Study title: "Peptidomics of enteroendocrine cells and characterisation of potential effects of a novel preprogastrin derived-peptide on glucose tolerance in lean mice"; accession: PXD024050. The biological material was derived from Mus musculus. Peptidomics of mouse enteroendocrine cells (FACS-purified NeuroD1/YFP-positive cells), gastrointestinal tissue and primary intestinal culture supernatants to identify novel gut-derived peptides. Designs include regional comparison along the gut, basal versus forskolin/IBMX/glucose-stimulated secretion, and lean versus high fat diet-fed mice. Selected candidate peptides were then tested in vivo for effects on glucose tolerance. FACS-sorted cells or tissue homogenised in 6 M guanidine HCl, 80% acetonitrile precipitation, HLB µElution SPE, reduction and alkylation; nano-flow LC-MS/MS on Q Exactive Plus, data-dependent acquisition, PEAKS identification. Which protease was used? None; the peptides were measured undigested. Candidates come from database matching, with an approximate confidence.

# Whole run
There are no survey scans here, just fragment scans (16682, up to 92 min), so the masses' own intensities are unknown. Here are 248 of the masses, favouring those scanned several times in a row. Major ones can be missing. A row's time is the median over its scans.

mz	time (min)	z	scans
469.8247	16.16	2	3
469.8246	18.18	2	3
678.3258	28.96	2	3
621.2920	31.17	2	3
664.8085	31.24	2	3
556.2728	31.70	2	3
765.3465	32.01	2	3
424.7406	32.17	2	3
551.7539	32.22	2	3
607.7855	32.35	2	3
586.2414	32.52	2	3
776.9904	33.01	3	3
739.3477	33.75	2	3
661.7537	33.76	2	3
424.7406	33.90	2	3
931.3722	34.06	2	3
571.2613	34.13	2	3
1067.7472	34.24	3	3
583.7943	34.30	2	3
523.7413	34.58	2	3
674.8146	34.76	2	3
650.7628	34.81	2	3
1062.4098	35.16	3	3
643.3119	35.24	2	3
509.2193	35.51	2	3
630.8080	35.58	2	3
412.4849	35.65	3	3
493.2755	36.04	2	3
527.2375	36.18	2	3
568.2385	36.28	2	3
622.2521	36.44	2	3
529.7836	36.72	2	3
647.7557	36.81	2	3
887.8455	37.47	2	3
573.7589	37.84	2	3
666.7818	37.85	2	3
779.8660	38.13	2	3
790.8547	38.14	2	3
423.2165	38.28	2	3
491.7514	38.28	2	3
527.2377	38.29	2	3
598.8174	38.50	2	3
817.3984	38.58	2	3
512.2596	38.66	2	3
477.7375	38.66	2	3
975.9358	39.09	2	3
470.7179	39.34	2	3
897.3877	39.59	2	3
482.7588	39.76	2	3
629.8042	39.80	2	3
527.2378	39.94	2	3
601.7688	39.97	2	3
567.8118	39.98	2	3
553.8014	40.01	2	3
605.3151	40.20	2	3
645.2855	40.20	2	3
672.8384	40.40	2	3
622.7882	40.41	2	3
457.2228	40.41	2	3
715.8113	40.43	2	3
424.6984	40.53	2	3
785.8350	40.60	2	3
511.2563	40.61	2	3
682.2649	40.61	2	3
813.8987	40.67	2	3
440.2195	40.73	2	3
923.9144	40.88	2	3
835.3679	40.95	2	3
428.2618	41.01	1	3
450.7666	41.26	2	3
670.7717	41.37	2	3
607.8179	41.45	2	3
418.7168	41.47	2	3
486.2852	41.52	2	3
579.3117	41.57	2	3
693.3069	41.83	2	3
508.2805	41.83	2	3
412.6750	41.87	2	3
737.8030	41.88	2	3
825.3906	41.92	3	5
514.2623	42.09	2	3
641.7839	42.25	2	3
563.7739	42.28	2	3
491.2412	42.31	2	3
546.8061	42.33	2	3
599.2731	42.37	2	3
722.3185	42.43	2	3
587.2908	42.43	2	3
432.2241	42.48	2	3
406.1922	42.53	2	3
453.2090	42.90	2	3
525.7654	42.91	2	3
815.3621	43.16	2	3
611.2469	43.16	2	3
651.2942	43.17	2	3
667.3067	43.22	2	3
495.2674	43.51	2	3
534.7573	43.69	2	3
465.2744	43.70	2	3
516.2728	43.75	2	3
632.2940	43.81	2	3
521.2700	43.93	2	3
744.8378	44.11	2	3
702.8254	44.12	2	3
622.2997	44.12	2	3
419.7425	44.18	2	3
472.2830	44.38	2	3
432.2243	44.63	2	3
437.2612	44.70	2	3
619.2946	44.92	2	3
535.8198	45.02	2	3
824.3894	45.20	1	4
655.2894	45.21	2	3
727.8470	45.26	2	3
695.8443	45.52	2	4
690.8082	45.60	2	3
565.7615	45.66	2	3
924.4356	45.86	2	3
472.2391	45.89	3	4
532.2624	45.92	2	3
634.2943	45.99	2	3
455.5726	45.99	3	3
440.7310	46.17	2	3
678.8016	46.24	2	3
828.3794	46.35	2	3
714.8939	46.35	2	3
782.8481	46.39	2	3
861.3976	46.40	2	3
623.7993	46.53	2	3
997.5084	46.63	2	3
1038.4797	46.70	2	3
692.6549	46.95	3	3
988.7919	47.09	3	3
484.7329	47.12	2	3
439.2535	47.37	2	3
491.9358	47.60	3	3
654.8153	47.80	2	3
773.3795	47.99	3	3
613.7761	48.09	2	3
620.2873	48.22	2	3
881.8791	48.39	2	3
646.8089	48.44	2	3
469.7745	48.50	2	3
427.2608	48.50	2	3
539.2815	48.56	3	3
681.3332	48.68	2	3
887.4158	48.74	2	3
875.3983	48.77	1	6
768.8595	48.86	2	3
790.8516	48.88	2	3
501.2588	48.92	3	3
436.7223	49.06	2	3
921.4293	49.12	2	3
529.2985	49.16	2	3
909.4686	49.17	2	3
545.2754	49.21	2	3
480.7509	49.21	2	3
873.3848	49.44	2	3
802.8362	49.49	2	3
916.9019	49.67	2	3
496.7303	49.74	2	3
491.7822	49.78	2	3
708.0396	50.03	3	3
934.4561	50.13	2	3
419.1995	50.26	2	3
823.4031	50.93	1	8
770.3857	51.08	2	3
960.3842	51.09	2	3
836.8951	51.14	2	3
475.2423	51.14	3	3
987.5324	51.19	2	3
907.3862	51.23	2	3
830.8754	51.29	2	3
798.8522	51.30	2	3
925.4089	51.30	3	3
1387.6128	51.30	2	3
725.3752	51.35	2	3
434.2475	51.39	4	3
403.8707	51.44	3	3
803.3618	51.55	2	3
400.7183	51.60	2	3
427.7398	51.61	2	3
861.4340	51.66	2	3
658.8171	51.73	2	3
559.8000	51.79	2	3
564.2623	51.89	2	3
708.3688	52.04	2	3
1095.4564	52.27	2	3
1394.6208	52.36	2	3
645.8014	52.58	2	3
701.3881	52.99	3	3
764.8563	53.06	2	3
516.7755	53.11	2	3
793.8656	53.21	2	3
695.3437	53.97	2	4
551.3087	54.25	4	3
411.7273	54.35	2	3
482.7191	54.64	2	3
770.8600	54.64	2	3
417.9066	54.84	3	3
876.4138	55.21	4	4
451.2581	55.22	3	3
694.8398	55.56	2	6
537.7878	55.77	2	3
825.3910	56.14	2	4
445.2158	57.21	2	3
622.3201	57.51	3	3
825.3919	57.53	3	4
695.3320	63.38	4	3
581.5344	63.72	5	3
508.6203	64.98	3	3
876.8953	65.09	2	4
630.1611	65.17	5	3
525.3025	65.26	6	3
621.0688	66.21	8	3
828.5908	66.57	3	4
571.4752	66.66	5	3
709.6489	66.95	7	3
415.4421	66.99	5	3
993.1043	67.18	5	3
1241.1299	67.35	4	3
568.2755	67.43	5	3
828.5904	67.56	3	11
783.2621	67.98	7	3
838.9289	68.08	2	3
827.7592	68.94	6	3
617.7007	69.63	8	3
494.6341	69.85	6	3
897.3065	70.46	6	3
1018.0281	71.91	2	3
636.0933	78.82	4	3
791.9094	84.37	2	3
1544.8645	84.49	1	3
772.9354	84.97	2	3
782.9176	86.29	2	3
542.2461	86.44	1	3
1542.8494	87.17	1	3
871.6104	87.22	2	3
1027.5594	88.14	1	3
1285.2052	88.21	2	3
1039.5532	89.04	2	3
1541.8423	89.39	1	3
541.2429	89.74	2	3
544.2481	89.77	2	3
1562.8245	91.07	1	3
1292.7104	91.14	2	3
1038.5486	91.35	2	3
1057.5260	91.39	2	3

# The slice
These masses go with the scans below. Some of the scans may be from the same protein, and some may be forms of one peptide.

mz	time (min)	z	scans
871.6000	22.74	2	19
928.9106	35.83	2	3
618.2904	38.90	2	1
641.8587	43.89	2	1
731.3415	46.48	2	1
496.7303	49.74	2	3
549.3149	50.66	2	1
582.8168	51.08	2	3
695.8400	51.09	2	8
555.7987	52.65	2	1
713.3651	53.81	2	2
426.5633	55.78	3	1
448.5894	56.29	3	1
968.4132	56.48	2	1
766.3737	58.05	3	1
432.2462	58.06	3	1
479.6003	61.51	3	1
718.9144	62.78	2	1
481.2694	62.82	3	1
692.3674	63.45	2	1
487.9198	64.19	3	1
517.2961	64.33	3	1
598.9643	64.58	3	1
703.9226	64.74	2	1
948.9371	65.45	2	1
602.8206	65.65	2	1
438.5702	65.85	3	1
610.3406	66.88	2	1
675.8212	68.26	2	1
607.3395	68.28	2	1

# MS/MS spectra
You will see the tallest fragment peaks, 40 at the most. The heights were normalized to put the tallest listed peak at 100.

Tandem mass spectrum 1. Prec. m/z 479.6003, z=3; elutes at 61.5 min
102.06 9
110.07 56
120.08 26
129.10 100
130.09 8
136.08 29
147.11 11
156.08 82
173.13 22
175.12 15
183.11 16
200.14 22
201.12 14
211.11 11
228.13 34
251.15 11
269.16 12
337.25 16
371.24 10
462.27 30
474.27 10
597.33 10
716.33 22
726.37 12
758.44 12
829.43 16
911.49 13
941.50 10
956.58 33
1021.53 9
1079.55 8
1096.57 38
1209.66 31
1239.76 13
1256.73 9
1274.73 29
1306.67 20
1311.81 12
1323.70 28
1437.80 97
Interpreted peaks: Imm-E 102.06, Imm-H 110.07, y1 156.08, a2 200.14, b2-NH3 211.11, b2 228.13, y2-H2O 251.15, y2 269.16, y5 597.33, y6 726.37, y8 911.49, b9 941.50, y10-NH3 1079.55, y10 1096.57, y11 1209.66, y12-NH3 1306.67, y12 1323.70
Peptide call: INLGQGKETLNLH
Estimated confidence: very strong
Competing matches: n/a
From: Galectin-2 (Lgals2, Q9CQW5)

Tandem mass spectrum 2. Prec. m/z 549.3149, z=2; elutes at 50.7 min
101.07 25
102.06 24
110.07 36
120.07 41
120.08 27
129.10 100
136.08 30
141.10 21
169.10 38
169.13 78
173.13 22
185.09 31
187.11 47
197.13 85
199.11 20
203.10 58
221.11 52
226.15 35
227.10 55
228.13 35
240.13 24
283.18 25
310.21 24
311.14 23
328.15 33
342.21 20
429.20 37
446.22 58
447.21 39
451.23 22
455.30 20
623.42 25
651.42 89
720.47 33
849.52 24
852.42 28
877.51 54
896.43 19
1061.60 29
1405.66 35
Interpreted peaks: y1-H2O 102.06, y1 120.07, a2 169.13, b2 197.13, y2-H2O 203.10, y2 221.11, b3 310.21, internal PET 328.15, internal KGGV 342.21, y4-H2O 429.20, y4 447.21, a7 623.42, b7 651.42, b9 877.51
Peptide call: PVIKGGVPETT
Estimated confidence: very strong
Competing matches: n/a
From: Aldehyde dehydrogenase, dimeric NADP-preferring (Aldh3a1, P47739)

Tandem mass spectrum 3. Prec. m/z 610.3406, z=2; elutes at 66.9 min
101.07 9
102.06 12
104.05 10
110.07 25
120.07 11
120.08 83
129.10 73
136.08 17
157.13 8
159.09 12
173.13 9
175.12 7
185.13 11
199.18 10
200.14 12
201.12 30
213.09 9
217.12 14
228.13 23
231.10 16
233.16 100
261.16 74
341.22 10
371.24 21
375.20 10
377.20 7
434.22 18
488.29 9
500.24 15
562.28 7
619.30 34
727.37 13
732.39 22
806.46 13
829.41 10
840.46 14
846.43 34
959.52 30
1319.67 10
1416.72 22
Interpreted peaks: Imm-Q 101.07, y1-H2O 102.06, y1 120.07, Imm-F 120.08, internal IN-CO 200.14, internal IN 228.13, y2-H2O 231.10, a2 233.16, b2 261.16, internal LIN 341.22, y3 377.20, y4 434.22, b4 488.29, y5 562.28, y6 619.30, y7 732.39, y8-NH3 829.41, y8 846.43, y9 959.52
Peptide call: FLINLGQGKET
Estimated confidence: very strong
Competing matches: n/a
From: Galectin-2 (Lgals2, Q9CQW5)

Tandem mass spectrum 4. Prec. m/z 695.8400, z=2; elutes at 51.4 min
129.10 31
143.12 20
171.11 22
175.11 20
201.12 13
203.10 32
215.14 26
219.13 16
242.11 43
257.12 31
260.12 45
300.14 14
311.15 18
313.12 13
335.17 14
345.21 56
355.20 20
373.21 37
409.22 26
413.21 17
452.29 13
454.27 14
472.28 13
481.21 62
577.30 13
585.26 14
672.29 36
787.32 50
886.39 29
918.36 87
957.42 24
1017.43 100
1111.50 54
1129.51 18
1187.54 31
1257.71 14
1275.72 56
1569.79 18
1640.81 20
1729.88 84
Interpreted peaks: nothing assigned
Peptide call: no reliable match
Seems to contain ions of: TTGIVMDSGDGVTH [z=2] - b2 203.10, y2 257.12, b3 260.12, b4 373.21, y4 413.21, b5 472.28, y7 672.29, y8 787.32, y9 918.36, y10 1017.43, y12 1187.54

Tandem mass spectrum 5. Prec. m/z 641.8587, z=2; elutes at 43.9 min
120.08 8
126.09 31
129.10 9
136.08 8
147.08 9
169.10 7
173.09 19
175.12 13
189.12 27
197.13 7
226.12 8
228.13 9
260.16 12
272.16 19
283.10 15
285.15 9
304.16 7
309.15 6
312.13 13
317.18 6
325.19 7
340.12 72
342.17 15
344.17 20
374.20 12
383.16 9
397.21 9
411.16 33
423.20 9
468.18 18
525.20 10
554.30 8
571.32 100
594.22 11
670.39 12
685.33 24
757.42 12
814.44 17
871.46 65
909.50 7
Interpreted peaks: y1 147.08, b2 228.13, b3 285.15, y3 317.18, y4 374.20, y9 757.42
Peptide call: NLGQLAAAVAGLGQ
Estimated confidence: strong
Competing matches: n/a
From: Netrin receptor UNC5A (Unc5a, Q8K1S4)

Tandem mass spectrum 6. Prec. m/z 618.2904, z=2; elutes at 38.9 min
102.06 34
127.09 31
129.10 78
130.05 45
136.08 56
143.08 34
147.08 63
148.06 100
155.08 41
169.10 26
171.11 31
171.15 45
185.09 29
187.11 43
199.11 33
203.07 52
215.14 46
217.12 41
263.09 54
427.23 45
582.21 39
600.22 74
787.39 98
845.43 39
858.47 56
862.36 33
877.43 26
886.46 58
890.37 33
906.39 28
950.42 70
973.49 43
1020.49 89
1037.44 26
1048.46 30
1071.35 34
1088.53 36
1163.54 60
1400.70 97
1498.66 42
Interpreted peaks: Imm-E 102.06, y1-H2O 130.05, y1 148.06, a2 171.15, y2 263.09, b7 787.39, a8 858.47, b8 886.46, y8 950.42, b9 973.49, y9 1037.44, b10 1088.53
Peptide call: VVSRDETVSDE
Estimated confidence: strong
Competing matches: n/a
From: Cytochrome P450 3A13 (Cyp3a13, Q64464)

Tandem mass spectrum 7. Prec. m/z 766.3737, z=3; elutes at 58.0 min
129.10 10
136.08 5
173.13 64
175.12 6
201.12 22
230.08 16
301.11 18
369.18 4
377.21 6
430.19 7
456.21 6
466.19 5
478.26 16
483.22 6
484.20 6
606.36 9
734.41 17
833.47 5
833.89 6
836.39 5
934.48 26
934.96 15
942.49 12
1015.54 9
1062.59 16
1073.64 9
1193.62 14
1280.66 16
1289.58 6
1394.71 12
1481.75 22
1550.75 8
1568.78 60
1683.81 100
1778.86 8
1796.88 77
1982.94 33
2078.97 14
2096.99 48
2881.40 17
Interpreted peaks: a2 173.13, y1 175.12, b2 201.12, internal ND 230.08, internal NDA 301.11, y3 377.21, b4 430.19, y4 478.26, b5-H2O 483.22, b5-NH3 484.20, y5 606.36, y6 734.41, y7 833.47, y15-NH3^2+ 833.89, y9 1062.59, y10 1193.62, y11 1280.66, y12 1394.71, y13 1481.75, y14-H2O 1550.75, y14 1568.78, y15 1683.81, y16-H2O 1778.86, y16 1796.88, y18 1982.94, y19-H2O 2078.97, y19 2096.99
Peptide call: SLNDALDSSNSMQTVQKTTTR
Estimated confidence: very strong
Competing matches: n/a
From: Keratin, type I cytoskeletal 18 (Krt18, P05784) (or a close relative)

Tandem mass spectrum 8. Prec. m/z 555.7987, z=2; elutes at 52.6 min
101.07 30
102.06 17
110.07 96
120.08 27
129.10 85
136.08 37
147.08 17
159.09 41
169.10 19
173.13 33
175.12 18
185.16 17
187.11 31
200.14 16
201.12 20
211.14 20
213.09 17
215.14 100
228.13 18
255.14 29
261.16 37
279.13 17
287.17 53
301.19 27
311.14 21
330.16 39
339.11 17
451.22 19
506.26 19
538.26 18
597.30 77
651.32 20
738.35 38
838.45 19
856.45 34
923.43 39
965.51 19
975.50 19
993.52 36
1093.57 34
Interpreted peaks: Imm-Q 101.07, Imm-H 110.07, b2-NH3 169.10, y2 255.14, y6 597.30, y8 838.45, b9 856.45, a10 965.51, b10-H2O 975.50, b10 993.52
Peptide call: KGSLQPGTSHV
Estimated confidence: strong
Competing matches: n/a
From: Pancreatic triacylglycerol lipase (Pnlip, Q6P8U6)

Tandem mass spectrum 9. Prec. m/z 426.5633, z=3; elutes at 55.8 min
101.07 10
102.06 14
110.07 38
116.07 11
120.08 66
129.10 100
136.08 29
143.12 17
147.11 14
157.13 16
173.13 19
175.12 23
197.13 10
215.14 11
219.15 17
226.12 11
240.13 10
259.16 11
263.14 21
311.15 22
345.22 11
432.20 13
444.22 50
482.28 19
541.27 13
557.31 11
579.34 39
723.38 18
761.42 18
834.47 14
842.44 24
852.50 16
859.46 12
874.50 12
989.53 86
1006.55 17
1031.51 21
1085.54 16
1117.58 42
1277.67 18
Interpreted peaks: Imm-H 110.07, y1 175.12, y3 345.22, b4 444.22, b5 541.27, y5 579.34, b11-H2O 1085.54, precursor 1277.67
Peptide call: RATDPASPHIGR
Estimated confidence: very strong
Competing matches: n/a
From: Supervillin (Svil, Q8K4L3)

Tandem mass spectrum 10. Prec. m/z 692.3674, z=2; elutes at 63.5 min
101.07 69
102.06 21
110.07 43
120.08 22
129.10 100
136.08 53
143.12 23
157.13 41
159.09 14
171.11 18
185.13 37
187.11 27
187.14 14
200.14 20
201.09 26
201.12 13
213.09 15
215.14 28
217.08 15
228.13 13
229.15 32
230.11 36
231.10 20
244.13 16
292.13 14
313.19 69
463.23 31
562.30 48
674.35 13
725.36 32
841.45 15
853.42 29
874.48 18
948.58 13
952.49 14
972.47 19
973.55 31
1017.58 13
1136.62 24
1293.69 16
Interpreted peaks: Imm-Q 101.07, y1-H2O 102.06, Imm-H 110.07, Imm-Y 136.08, a2 157.13, b2 185.13, y2-H2O 230.11, y2-NH3 231.10, b3 313.19, internal PIHD 463.23, internal PIHDV 562.30, internal PIHDVY 725.36, b8 874.48, y8 972.47, b9 973.55, b10 1136.62
Peptide call: ALQVPIHDVYQT
Estimated confidence: very strong
Competing matches: n/a
From: RNA-binding protein 47 (Rbm47, Q91WT8)

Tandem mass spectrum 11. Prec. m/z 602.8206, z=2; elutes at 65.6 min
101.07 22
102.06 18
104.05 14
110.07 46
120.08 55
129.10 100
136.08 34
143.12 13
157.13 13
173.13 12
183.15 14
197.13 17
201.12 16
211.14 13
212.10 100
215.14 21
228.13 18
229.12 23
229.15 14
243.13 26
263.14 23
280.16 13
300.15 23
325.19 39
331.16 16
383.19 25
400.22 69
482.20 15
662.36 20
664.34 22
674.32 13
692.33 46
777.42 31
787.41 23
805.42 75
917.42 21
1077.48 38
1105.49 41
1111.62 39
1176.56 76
Interpreted peaks: Imm-H 110.07, internal IPN 325.19, y4-NH3 383.19, y4 400.22, b5 482.20, a7 664.34, b7-H2O 674.32, b7 692.33, a8 777.42, b8-H2O 787.41, b8 805.42
Peptide call: HTDAGPIIPNLG
Estimated confidence: strong
Competing matches: n/a
From: Pancreatic triacylglycerol lipase (Pnlip, Q6P8U6)

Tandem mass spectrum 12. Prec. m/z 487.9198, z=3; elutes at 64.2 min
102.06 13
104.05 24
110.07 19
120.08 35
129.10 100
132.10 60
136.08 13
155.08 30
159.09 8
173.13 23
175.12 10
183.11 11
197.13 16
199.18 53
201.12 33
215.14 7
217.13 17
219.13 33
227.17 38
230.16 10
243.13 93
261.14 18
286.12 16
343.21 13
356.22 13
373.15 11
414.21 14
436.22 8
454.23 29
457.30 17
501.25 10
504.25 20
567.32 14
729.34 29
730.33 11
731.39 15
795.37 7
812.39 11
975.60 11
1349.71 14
Interpreted peaks: a1 102.06, Imm-M 104.05, y1 132.10, a2 201.12, y2 219.13, internal PGM 286.12, internal PGMS 373.15, internal MKPG 414.21, b4-H2O 454.23, y5 504.25, b5-H2O 567.32, b7-H2O 812.39
Peptide call: EVKDLNMKPGMSL
Estimated confidence: strong
Competing matches: n/a
From: Galectin-2 (Lgals2, Q9CQW5)

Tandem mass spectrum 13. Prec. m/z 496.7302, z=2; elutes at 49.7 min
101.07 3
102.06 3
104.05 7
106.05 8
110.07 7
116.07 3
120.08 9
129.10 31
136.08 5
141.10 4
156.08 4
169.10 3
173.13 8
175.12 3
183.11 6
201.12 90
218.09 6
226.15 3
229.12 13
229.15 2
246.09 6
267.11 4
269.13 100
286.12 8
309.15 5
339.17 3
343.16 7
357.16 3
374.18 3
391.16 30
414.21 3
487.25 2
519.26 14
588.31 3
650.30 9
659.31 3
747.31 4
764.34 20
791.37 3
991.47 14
Interpreted peaks: Imm-M 104.05, y1 106.05, a2 201.12, internal NM-CO 218.09, internal KP 226.15, b2 229.12, internal NM 246.09, internal PGM 286.12, b3 343.16, internal NMK 374.18, y4 391.16, internal MKPG 414.21, y5 519.26, y6 650.30, y7-NH3 747.31, y7 764.34
Peptide call: DLNMKPGMS
Estimated confidence: very strong
Competing matches: n/a
From: Galectin-2 (Lgals2, Q9CQW5)

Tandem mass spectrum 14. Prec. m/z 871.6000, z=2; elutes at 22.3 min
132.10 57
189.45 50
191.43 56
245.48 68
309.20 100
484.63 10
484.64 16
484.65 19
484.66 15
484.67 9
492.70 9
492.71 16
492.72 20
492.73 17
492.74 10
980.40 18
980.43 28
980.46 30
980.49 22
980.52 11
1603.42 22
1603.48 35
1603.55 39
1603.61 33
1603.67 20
Interpreted peaks: nothing assigned
Peptide call: not identified

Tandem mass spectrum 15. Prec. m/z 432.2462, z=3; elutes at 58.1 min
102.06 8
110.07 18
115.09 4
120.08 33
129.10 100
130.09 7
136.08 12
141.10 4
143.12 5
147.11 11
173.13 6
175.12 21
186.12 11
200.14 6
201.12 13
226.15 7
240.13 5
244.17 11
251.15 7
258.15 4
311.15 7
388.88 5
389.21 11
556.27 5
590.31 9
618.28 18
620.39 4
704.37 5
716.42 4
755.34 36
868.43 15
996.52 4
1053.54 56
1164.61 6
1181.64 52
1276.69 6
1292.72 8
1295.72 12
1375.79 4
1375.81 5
Interpreted peaks: Imm-H 110.07, b3-H2O^2+ 141.10, y1 175.12, internal KG 186.12, internal IH 251.15, y3 389.21, y5 618.28, y6 755.34, y7 868.43, y8 996.52, y9 1053.54, y10-NH3 1164.61, y10 1181.64
Peptide call: IKGKIHNDVDR
Estimated confidence: very strong
Competing matches: n/a
From: Galectin-2 (Lgals2, Q9CQW5)

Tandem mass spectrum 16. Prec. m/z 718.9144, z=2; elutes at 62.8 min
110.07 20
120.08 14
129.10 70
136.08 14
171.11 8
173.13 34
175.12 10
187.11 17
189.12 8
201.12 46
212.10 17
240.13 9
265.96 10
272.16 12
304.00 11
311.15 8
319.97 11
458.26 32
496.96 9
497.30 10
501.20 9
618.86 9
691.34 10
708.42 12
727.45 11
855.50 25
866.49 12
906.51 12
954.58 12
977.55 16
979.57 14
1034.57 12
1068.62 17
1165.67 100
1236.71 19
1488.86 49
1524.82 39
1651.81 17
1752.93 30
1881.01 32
Interpreted peaks: y2-H2O 171.11, a2 173.13, y2 189.12, b2 201.12, internal PN 212.10, b3 272.16, y5 458.26, y12^2+ 618.86, internal PNVQRI 708.42, y7 727.45, y8 855.50, b8 866.49, y9 954.58, b9 979.57, y10 1068.62, y11 1165.67, y12 1236.71
Peptide call: TVAPNVQRIPTAGI
Estimated confidence: very strong
Competing matches: n/a
From: RNA-binding protein 47 (Rbm47, Q91WT8)

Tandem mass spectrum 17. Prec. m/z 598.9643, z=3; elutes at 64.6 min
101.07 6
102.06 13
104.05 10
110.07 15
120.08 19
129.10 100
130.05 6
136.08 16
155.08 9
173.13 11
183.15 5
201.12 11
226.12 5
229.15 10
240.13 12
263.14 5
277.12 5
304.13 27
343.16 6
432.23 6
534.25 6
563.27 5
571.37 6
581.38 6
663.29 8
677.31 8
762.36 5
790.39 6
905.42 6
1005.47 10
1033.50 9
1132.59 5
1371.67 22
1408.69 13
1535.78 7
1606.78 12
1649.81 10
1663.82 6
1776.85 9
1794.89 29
Interpreted peaks: a1 102.06, Imm-M 104.05, Imm-F 120.08, b1 130.05, y3 304.13, internal DLN 343.16, y4 432.23, b4 534.25, y5 563.27, b5 663.29, y6 677.31, b6 762.36, y7 790.39, y8 905.42, b8 1005.47, y9 1033.50, y10 1132.59, y12 1408.69
Peptide call: [Acetyl]-SEKFEVKDLNMKPGM
Estimated confidence: very strong
Competing matches: n/a
From: Galectin-2 (Lgals2, Q9CQW5)

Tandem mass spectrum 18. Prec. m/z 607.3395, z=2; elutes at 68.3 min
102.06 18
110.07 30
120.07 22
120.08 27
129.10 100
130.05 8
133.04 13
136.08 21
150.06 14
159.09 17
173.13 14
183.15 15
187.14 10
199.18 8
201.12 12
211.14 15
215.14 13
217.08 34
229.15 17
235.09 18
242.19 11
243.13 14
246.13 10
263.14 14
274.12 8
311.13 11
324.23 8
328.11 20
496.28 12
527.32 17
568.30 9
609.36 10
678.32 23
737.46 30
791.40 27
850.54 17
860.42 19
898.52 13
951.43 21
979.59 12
Interpreted peaks: y1-H2O 102.06, y1 120.07, y2-H2O 217.08, y2 235.09, b2 242.19, internal PLL 324.23, b5 527.32, internal PLLED 568.30, b7 737.46, b8 850.54, b9 979.59
Peptide call: IKLGDPLLEDT
Estimated confidence: very strong
Competing matches: n/a
From: 4-trimethylaminobutyraldehyde dehydrogenase (Aldh9a1, Q9JLJ2)

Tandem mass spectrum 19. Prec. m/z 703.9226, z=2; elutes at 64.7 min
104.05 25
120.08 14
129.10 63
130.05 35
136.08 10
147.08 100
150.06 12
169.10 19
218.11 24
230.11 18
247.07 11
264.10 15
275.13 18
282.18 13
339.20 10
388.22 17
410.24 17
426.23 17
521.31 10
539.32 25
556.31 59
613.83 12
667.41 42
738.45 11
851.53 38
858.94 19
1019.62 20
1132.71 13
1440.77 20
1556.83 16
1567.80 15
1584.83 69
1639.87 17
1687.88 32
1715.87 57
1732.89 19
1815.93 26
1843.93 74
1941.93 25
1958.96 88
Interpreted peaks: y1-NH3 130.05, y1 147.08, y2 218.11, y3 275.13, internal AIP 282.18, internal PAIG 339.20, y4 388.22, internal PAIGA 410.24, internal PGTVA 426.23, internal PGTVAI 539.32, y6 556.31, b7 667.41, b8 738.45, b9 851.53, b11 1019.62, b12 1132.71
Peptide call: AIKPGTVAIPAIGAQ
Estimated confidence: very strong
Competing matches: n/a
From: RNA-binding protein 47 (Rbm47, Q91WT8)

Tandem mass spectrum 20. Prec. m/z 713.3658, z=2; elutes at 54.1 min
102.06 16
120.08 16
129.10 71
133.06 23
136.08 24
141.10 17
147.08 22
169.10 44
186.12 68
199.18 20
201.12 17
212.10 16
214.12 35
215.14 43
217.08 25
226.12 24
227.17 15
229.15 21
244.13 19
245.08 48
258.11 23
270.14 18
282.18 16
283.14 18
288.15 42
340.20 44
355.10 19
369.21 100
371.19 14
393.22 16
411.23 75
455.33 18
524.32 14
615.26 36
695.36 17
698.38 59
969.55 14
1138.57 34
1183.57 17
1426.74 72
Interpreted peaks: y1-H2O 102.06, a2 217.08, b2 245.08, internal DAA 258.11, y3-H2O 270.14, internal ALP 282.18, y3 288.15, internal PNK 340.20, internal IDAA 371.19, internal PNKA 411.23, b6 615.26, y7 698.38, b11 1138.57
Peptide call: DEIDAALPNKAPAT
Estimated confidence: strong
Competing matches: n/a
From: Cytochrome P450 3A13 (Cyp3a13, Q64464)

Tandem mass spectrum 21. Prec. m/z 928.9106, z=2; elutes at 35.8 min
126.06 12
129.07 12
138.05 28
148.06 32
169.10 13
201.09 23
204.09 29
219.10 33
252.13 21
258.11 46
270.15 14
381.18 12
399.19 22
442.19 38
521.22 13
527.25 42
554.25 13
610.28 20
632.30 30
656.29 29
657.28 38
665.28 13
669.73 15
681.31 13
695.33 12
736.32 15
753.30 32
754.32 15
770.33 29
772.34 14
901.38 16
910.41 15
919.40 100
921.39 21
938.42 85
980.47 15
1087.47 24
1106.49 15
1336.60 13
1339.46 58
Interpreted peaks: b2 129.07, y1 148.06, internal AP 169.10, y2-H2O 201.09, y2 219.10, internal APT-H2O 252.13, b3 258.11, internal APT 270.15, internal EAPT 399.19, internal PTEN 442.19, y5 521.22, b6 527.25, internal PTENPA 610.28, b7 656.29, b8-NH3 753.30, b8 770.33, y9-H2O 901.38, y9 919.40, b10-NH3 921.39, b10 938.42, b14 1336.60
Peptide call: AGEAPTENPAPATEQSSAE
Estimated confidence: very strong
Competing matches: n/a
From: Y-box-binding protein 3 (Ybx3, Q9JKB3)

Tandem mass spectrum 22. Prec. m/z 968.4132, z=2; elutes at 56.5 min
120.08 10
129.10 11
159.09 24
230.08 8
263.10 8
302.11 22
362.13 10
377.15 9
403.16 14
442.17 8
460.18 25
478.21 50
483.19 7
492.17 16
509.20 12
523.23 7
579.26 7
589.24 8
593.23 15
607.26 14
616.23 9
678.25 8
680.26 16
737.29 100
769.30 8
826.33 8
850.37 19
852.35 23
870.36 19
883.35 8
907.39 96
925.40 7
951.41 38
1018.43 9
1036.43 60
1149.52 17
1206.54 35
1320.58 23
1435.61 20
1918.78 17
Interpreted peaks: internal DN 230.08, y4 478.21, b7-H2O 483.19, y5 593.23, b8 616.23, y6 680.26, y7 737.29, y8 850.37, b11-NH3 883.35, y9 907.39, y10-H2O 1018.43, y10 1036.43, y11 1149.52, y12 1206.54, y13 1320.58, y14 1435.61
Peptide call: GGGGSGQDNGLEGLGSDGRDM
Estimated confidence: very strong
Competing matches: n/a
From: U1 small nuclear ribonucleoprotein 70 kDa (Snrnp70, Q62376)

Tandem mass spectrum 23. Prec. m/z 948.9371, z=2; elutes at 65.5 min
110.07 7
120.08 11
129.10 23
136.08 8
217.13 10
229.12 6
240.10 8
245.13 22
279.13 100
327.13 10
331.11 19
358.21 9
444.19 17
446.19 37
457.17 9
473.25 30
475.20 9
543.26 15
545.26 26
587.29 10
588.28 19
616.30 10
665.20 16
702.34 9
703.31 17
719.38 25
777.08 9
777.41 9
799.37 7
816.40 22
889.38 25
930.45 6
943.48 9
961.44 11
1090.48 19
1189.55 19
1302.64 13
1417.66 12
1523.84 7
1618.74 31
Interpreted peaks: Imm-Y 136.08, y2 279.13, b8 961.44, b9 1090.48, b10 1189.55, b11 1302.64, b12 1417.66, b14 1618.74
Peptide call: TRIQEMSDEVLDSNPY
Estimated confidence: strong
Competing matches: n/a
From: Ubiquitin-like modifier-activating enzyme 5 (Uba5, Q8VE47)

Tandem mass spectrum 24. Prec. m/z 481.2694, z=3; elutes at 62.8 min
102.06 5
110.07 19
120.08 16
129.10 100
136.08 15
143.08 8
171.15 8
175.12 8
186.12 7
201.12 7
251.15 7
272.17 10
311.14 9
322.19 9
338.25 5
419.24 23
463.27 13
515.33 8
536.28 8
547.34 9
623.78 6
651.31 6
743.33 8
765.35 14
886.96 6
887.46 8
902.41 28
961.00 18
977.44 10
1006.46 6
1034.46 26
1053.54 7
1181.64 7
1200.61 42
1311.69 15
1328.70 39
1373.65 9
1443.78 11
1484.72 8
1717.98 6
Against scan 15, the neutral mass is about 147.07 Da heavier. Shifted by that mass: that scan's y1 to 322.19 (y2 here), y3 to 536.28 (y4 here), y5 to 765.35 (y6 here), y6 to 902.41 (y7 here), y9 to 1200.61 (y10 here).
Interpreted peaks: Imm-H 110.07, Imm-F 120.08, y2 322.19, y4 536.28, y5 651.31, y6 765.35, y7 902.41, y10 1200.61, y11-NH3 1311.69, y11 1328.70
Peptide call: IKGKIHNDVDRF
Estimated confidence: very strong
Competing matches: n/a
From: Galectin-2 (Lgals2, Q9CQW5)

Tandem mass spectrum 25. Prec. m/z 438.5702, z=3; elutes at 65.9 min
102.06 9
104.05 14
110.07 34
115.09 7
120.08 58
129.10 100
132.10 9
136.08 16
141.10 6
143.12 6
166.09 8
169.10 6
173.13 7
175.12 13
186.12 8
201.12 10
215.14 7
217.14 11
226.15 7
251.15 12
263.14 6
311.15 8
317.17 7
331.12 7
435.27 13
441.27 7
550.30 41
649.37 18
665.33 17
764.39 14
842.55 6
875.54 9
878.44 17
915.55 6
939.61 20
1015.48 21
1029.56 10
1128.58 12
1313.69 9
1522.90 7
Interpreted peaks: Imm-H 110.07, Imm-F 120.08, y1 132.10, b3-H2O^2+ 141.10, b2-NH3 169.10, b2 186.12, internal IH 251.15, y3 435.27, y4 550.30, y5 649.37, b6 665.33, y7 878.44, y9 1128.58, precursor 1313.69
Peptide call: GKIHNDVDRFL
Estimated confidence: very strong
Competing matches: n/a
From: Galectin-2 (Lgals2, Q9CQW5)

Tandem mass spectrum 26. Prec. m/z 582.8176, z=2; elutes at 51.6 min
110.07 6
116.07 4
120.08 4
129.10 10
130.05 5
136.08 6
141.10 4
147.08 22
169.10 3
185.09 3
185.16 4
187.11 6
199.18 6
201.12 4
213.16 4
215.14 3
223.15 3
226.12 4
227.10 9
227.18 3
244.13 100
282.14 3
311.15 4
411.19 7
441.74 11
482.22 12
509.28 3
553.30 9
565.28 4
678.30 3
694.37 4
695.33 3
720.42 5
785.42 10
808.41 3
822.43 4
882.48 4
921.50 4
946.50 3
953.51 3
Interpreted peaks: y1-NH3 130.05, y1 147.08, internal PS 185.09, a2 199.18, y2-H2O 226.12, y2-NH3 227.10, b2 227.18, y2 244.13, internal PPS 282.14, internal PPSE 411.19, internal PPSEA 482.22, b8 822.43, b9 921.50
Peptide call: ILNPPSEAVPQ
Estimated confidence: strong
Competing matches: n/a
From: BPI fold-containing family A member 2 (Bpifa2, P07743)

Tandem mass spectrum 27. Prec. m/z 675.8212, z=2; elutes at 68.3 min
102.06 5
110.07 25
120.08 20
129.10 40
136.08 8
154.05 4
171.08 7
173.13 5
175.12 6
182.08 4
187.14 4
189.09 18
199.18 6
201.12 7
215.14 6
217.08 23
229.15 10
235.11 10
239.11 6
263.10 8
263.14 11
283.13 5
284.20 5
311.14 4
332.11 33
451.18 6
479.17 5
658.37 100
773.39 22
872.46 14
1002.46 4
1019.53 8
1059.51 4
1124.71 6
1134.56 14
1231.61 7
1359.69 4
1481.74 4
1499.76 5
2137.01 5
Interpreted peaks: Imm-E 102.06, Imm-F 120.08, internal TV-CO 173.13, y1 175.12, a2 189.09, internal TV 201.12, b2 217.08, internal DF-CO 235.11, internal DF 263.10, b3 332.11, a4 451.18, b4 479.17, y5 658.37, y6 773.39, y7 872.46, y8 1019.53, y9 1134.56
Peptide call: SEDFVDPWTVR
Estimated confidence: very strong
Competing matches: n/a
From: Tryptophan--tRNA ligase, cytoplasmic (Wars1, P32921)

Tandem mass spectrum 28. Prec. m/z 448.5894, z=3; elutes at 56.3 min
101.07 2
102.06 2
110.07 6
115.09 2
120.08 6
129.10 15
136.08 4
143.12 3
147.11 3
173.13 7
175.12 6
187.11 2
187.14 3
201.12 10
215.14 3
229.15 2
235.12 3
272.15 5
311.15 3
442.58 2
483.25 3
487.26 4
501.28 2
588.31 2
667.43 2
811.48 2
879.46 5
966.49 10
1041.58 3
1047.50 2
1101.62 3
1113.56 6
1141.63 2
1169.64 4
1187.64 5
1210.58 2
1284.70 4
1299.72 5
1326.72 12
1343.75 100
Interpreted peaks: Imm-Q 101.07, y1 175.12, precursor-H2O^3+ 442.58, y4 487.26, b5 501.28, y5 588.31, b10 1041.58, b11 1169.64, y11 1187.64, precursor 1343.75
Peptide call: RSLGSVRTPSQR
Estimated confidence: strong
Competing matches: n/a
From: Keratin, type I cytoskeletal 18 (Krt18, P05784) (or a close relative)

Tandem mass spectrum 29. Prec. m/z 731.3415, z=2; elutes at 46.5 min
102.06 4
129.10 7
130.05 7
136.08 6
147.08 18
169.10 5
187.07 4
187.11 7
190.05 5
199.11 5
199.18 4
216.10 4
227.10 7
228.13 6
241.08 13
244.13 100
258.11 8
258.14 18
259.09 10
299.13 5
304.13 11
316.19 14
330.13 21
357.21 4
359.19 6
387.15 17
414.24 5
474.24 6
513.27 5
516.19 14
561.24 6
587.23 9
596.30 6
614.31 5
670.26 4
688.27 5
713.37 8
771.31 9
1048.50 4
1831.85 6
Interpreted peaks: a1 102.06, b1 130.05, y1 147.08, internal GE 187.07, internal TGG 216.10, y2-NH3 227.10, b2-H2O 241.08, y2 244.13, internal EAG 258.11, b2 259.09, internal TTL 316.19, b3 330.13, y3 357.21, b4 387.15, b5 516.19, b6 587.23, b7-H2O 670.26, b7 688.27, b8-H2O 771.31
Peptide call: [Acetyl]-SEAGEATTGGTTLPQ
Estimated confidence: very strong
Competing matches: n/a
From: Y-box-binding protein 3 (Ybx3, Q9JKB3)

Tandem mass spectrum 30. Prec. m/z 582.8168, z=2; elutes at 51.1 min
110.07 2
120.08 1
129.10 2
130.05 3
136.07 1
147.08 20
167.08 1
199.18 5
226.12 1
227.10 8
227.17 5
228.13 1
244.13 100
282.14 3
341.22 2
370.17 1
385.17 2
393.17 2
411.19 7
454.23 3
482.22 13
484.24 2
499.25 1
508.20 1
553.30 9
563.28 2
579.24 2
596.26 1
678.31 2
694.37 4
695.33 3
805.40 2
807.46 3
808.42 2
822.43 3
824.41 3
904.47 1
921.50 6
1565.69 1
The same precursor as scan 26. Shared peaks include that scan's b2, b8, b9, y1 and y2.
Interpreted peaks: y1-NH3 130.05, y1 147.08, a2 199.18, y2-H2O 226.12, y2-NH3 227.10, b2 227.17, internal LN 228.13, y2 244.13, internal PPS 282.14, b3 341.22, internal PSEA 385.17, internal PPSE 411.19, internal PPSEA 482.22, internal PSEAV 484.24, b8-NH3 805.40, b8 822.43, y8 824.41, b9-NH3 904.47, b9 921.50
Peptide call: ILNPPSEAVPQ
Estimated confidence: strong
Competing matches: n/a
From: BPI fold-containing family A member 2 (Bpifa2, P07743)

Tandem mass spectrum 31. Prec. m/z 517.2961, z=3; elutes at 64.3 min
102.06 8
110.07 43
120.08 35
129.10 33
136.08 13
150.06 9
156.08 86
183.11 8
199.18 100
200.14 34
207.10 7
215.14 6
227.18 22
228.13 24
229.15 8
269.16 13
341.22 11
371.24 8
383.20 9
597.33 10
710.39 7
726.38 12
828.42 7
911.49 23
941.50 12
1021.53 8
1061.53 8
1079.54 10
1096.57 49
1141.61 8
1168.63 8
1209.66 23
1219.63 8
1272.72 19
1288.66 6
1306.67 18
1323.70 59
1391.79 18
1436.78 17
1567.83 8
Compared with scan 1, the neutral mass is about 113.09 Da heavier. Shared peaks include that scan's y1, y2, y5, y6, y8, y10, y11 and y12. Shifted by that mass: scan 1's b2 to 341.22 (b3 here).
Interpreted peaks: Imm-E 102.06, Imm-H 110.07, y1 156.08, a2 199.18, internal IN-CO 200.14, internal TL 215.14, b2 227.18, internal IN 228.13, y2 269.16, b3 341.22, y3 383.20, y5 597.33, y13-NH3^2+ 710.39, y6 726.38, y8 911.49, y10-NH3 1079.54, y10 1096.57, y11 1209.66, y12-NH3 1306.67, y12 1323.70, y13 1436.78
Peptide call: LINLGQGKETLNLH
Estimated confidence: very strong
Competing matches: n/a
From: Galectin-2 (Lgals2, Q9CQW5)

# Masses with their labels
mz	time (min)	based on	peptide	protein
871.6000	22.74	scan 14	unassigned	-
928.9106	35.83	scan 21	AGEAPTENPAPATEQSSAE	Ybx3
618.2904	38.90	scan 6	VVSRDETVSDE	Cyp3a13
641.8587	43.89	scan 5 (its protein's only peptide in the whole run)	NLGQLAAAVAGLGQ	Unc5a (rests on one peptide)
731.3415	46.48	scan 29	[Acetyl]-SEAGEATTGGTTLPQ	Ybx3
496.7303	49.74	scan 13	DLNMKPGMS	Lgals2
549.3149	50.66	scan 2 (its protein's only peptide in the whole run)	PVIKGGVPETT	Aldh3a1 (rests on one peptide)
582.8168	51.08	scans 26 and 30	ILNPPSEAVPQ	Bpifa2
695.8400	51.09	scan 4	unassigned	-
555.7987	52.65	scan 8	KGSLQPGTSHV	Pnlip
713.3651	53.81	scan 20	DEIDAALPNKAPAT	Cyp3a13
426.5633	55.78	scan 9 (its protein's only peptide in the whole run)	RATDPASPHIGR	Svil (rests on one peptide)
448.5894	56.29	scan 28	RSLGSVRTPSQR	Krt18 (or a close relative)
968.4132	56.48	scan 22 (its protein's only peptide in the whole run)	GGGGSGQDNGLEGLGSDGRDM	Snrnp70 (rests on one peptide)
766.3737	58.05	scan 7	SLNDALDSSNSMQTVQKTTTR	Krt18 (or a close relative)
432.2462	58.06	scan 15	IKGKIHNDVDR	Lgals2
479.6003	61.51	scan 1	INLGQGKETLNLH	Lgals2
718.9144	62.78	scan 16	TVAPNVQRIPTAGI	Rbm47
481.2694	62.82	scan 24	IKGKIHNDVDRF	Lgals2
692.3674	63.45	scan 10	ALQVPIHDVYQT	Rbm47
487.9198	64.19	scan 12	EVKDLNMKPGMSL	Lgals2
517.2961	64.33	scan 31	LINLGQGKETLNLH	Lgals2
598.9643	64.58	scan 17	[Acetyl]-SEKFEVKDLNMKPGM	Lgals2
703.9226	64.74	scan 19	AIKPGTVAIPAIGAQ	Rbm47
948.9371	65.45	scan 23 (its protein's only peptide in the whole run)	TRIQEMSDEVLDSNPY	Uba5 (rests on one peptide)
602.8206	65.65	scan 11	HTDAGPIIPNLG	Pnlip
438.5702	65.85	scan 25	GKIHNDVDRFL	Lgals2
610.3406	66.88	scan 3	FLINLGQGKET	Lgals2
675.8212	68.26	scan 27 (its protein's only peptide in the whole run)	SEDFVDPWTVR	Wars1 (rests on one peptide)
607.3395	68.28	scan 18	IKLGDPLLEDT	Aldh9a1

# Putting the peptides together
- Scans 1, 3, 12, 13, 15, 17, 24, 25 and 31: 9 peptides of Galectin-2 (Lgals2, Q9CQW5). These scans cover residues 2-18 and 20-45 of its 130 residues.
- Scans 6 and 20: 2 peptides of Cytochrome P450 3A13 (Cyp3a13, Q64464). These scans cover residues 333-346 and 493-503 of its 503 residues.
- Scans 7 and 28: 2 peptides of Keratin, type I cytoskeletal 18 (Krt18, P05784). These scans cover residues 15-26 and 384-404 of its 423 residues.
- Scans 8 and 11: 2 peptides of Pancreatic triacylglycerol lipase (Pnlip, Q6P8U6). These scans cover residues 220-231 and 390-400 of its 465 residues.
- Scans 10, 16 and 19: 3 peptides of RNA-binding protein 47 (Rbm47, Q91WT8). These scans cover residues 440-454, 523-536 and 578-589 of its 590 residues.
- Scans 21 and 29: 2 peptides of Y-box-binding protein 3 (Ybx3, Q9JKB3). These scans cover residues 2-16 and 343-361 of its 361 residues.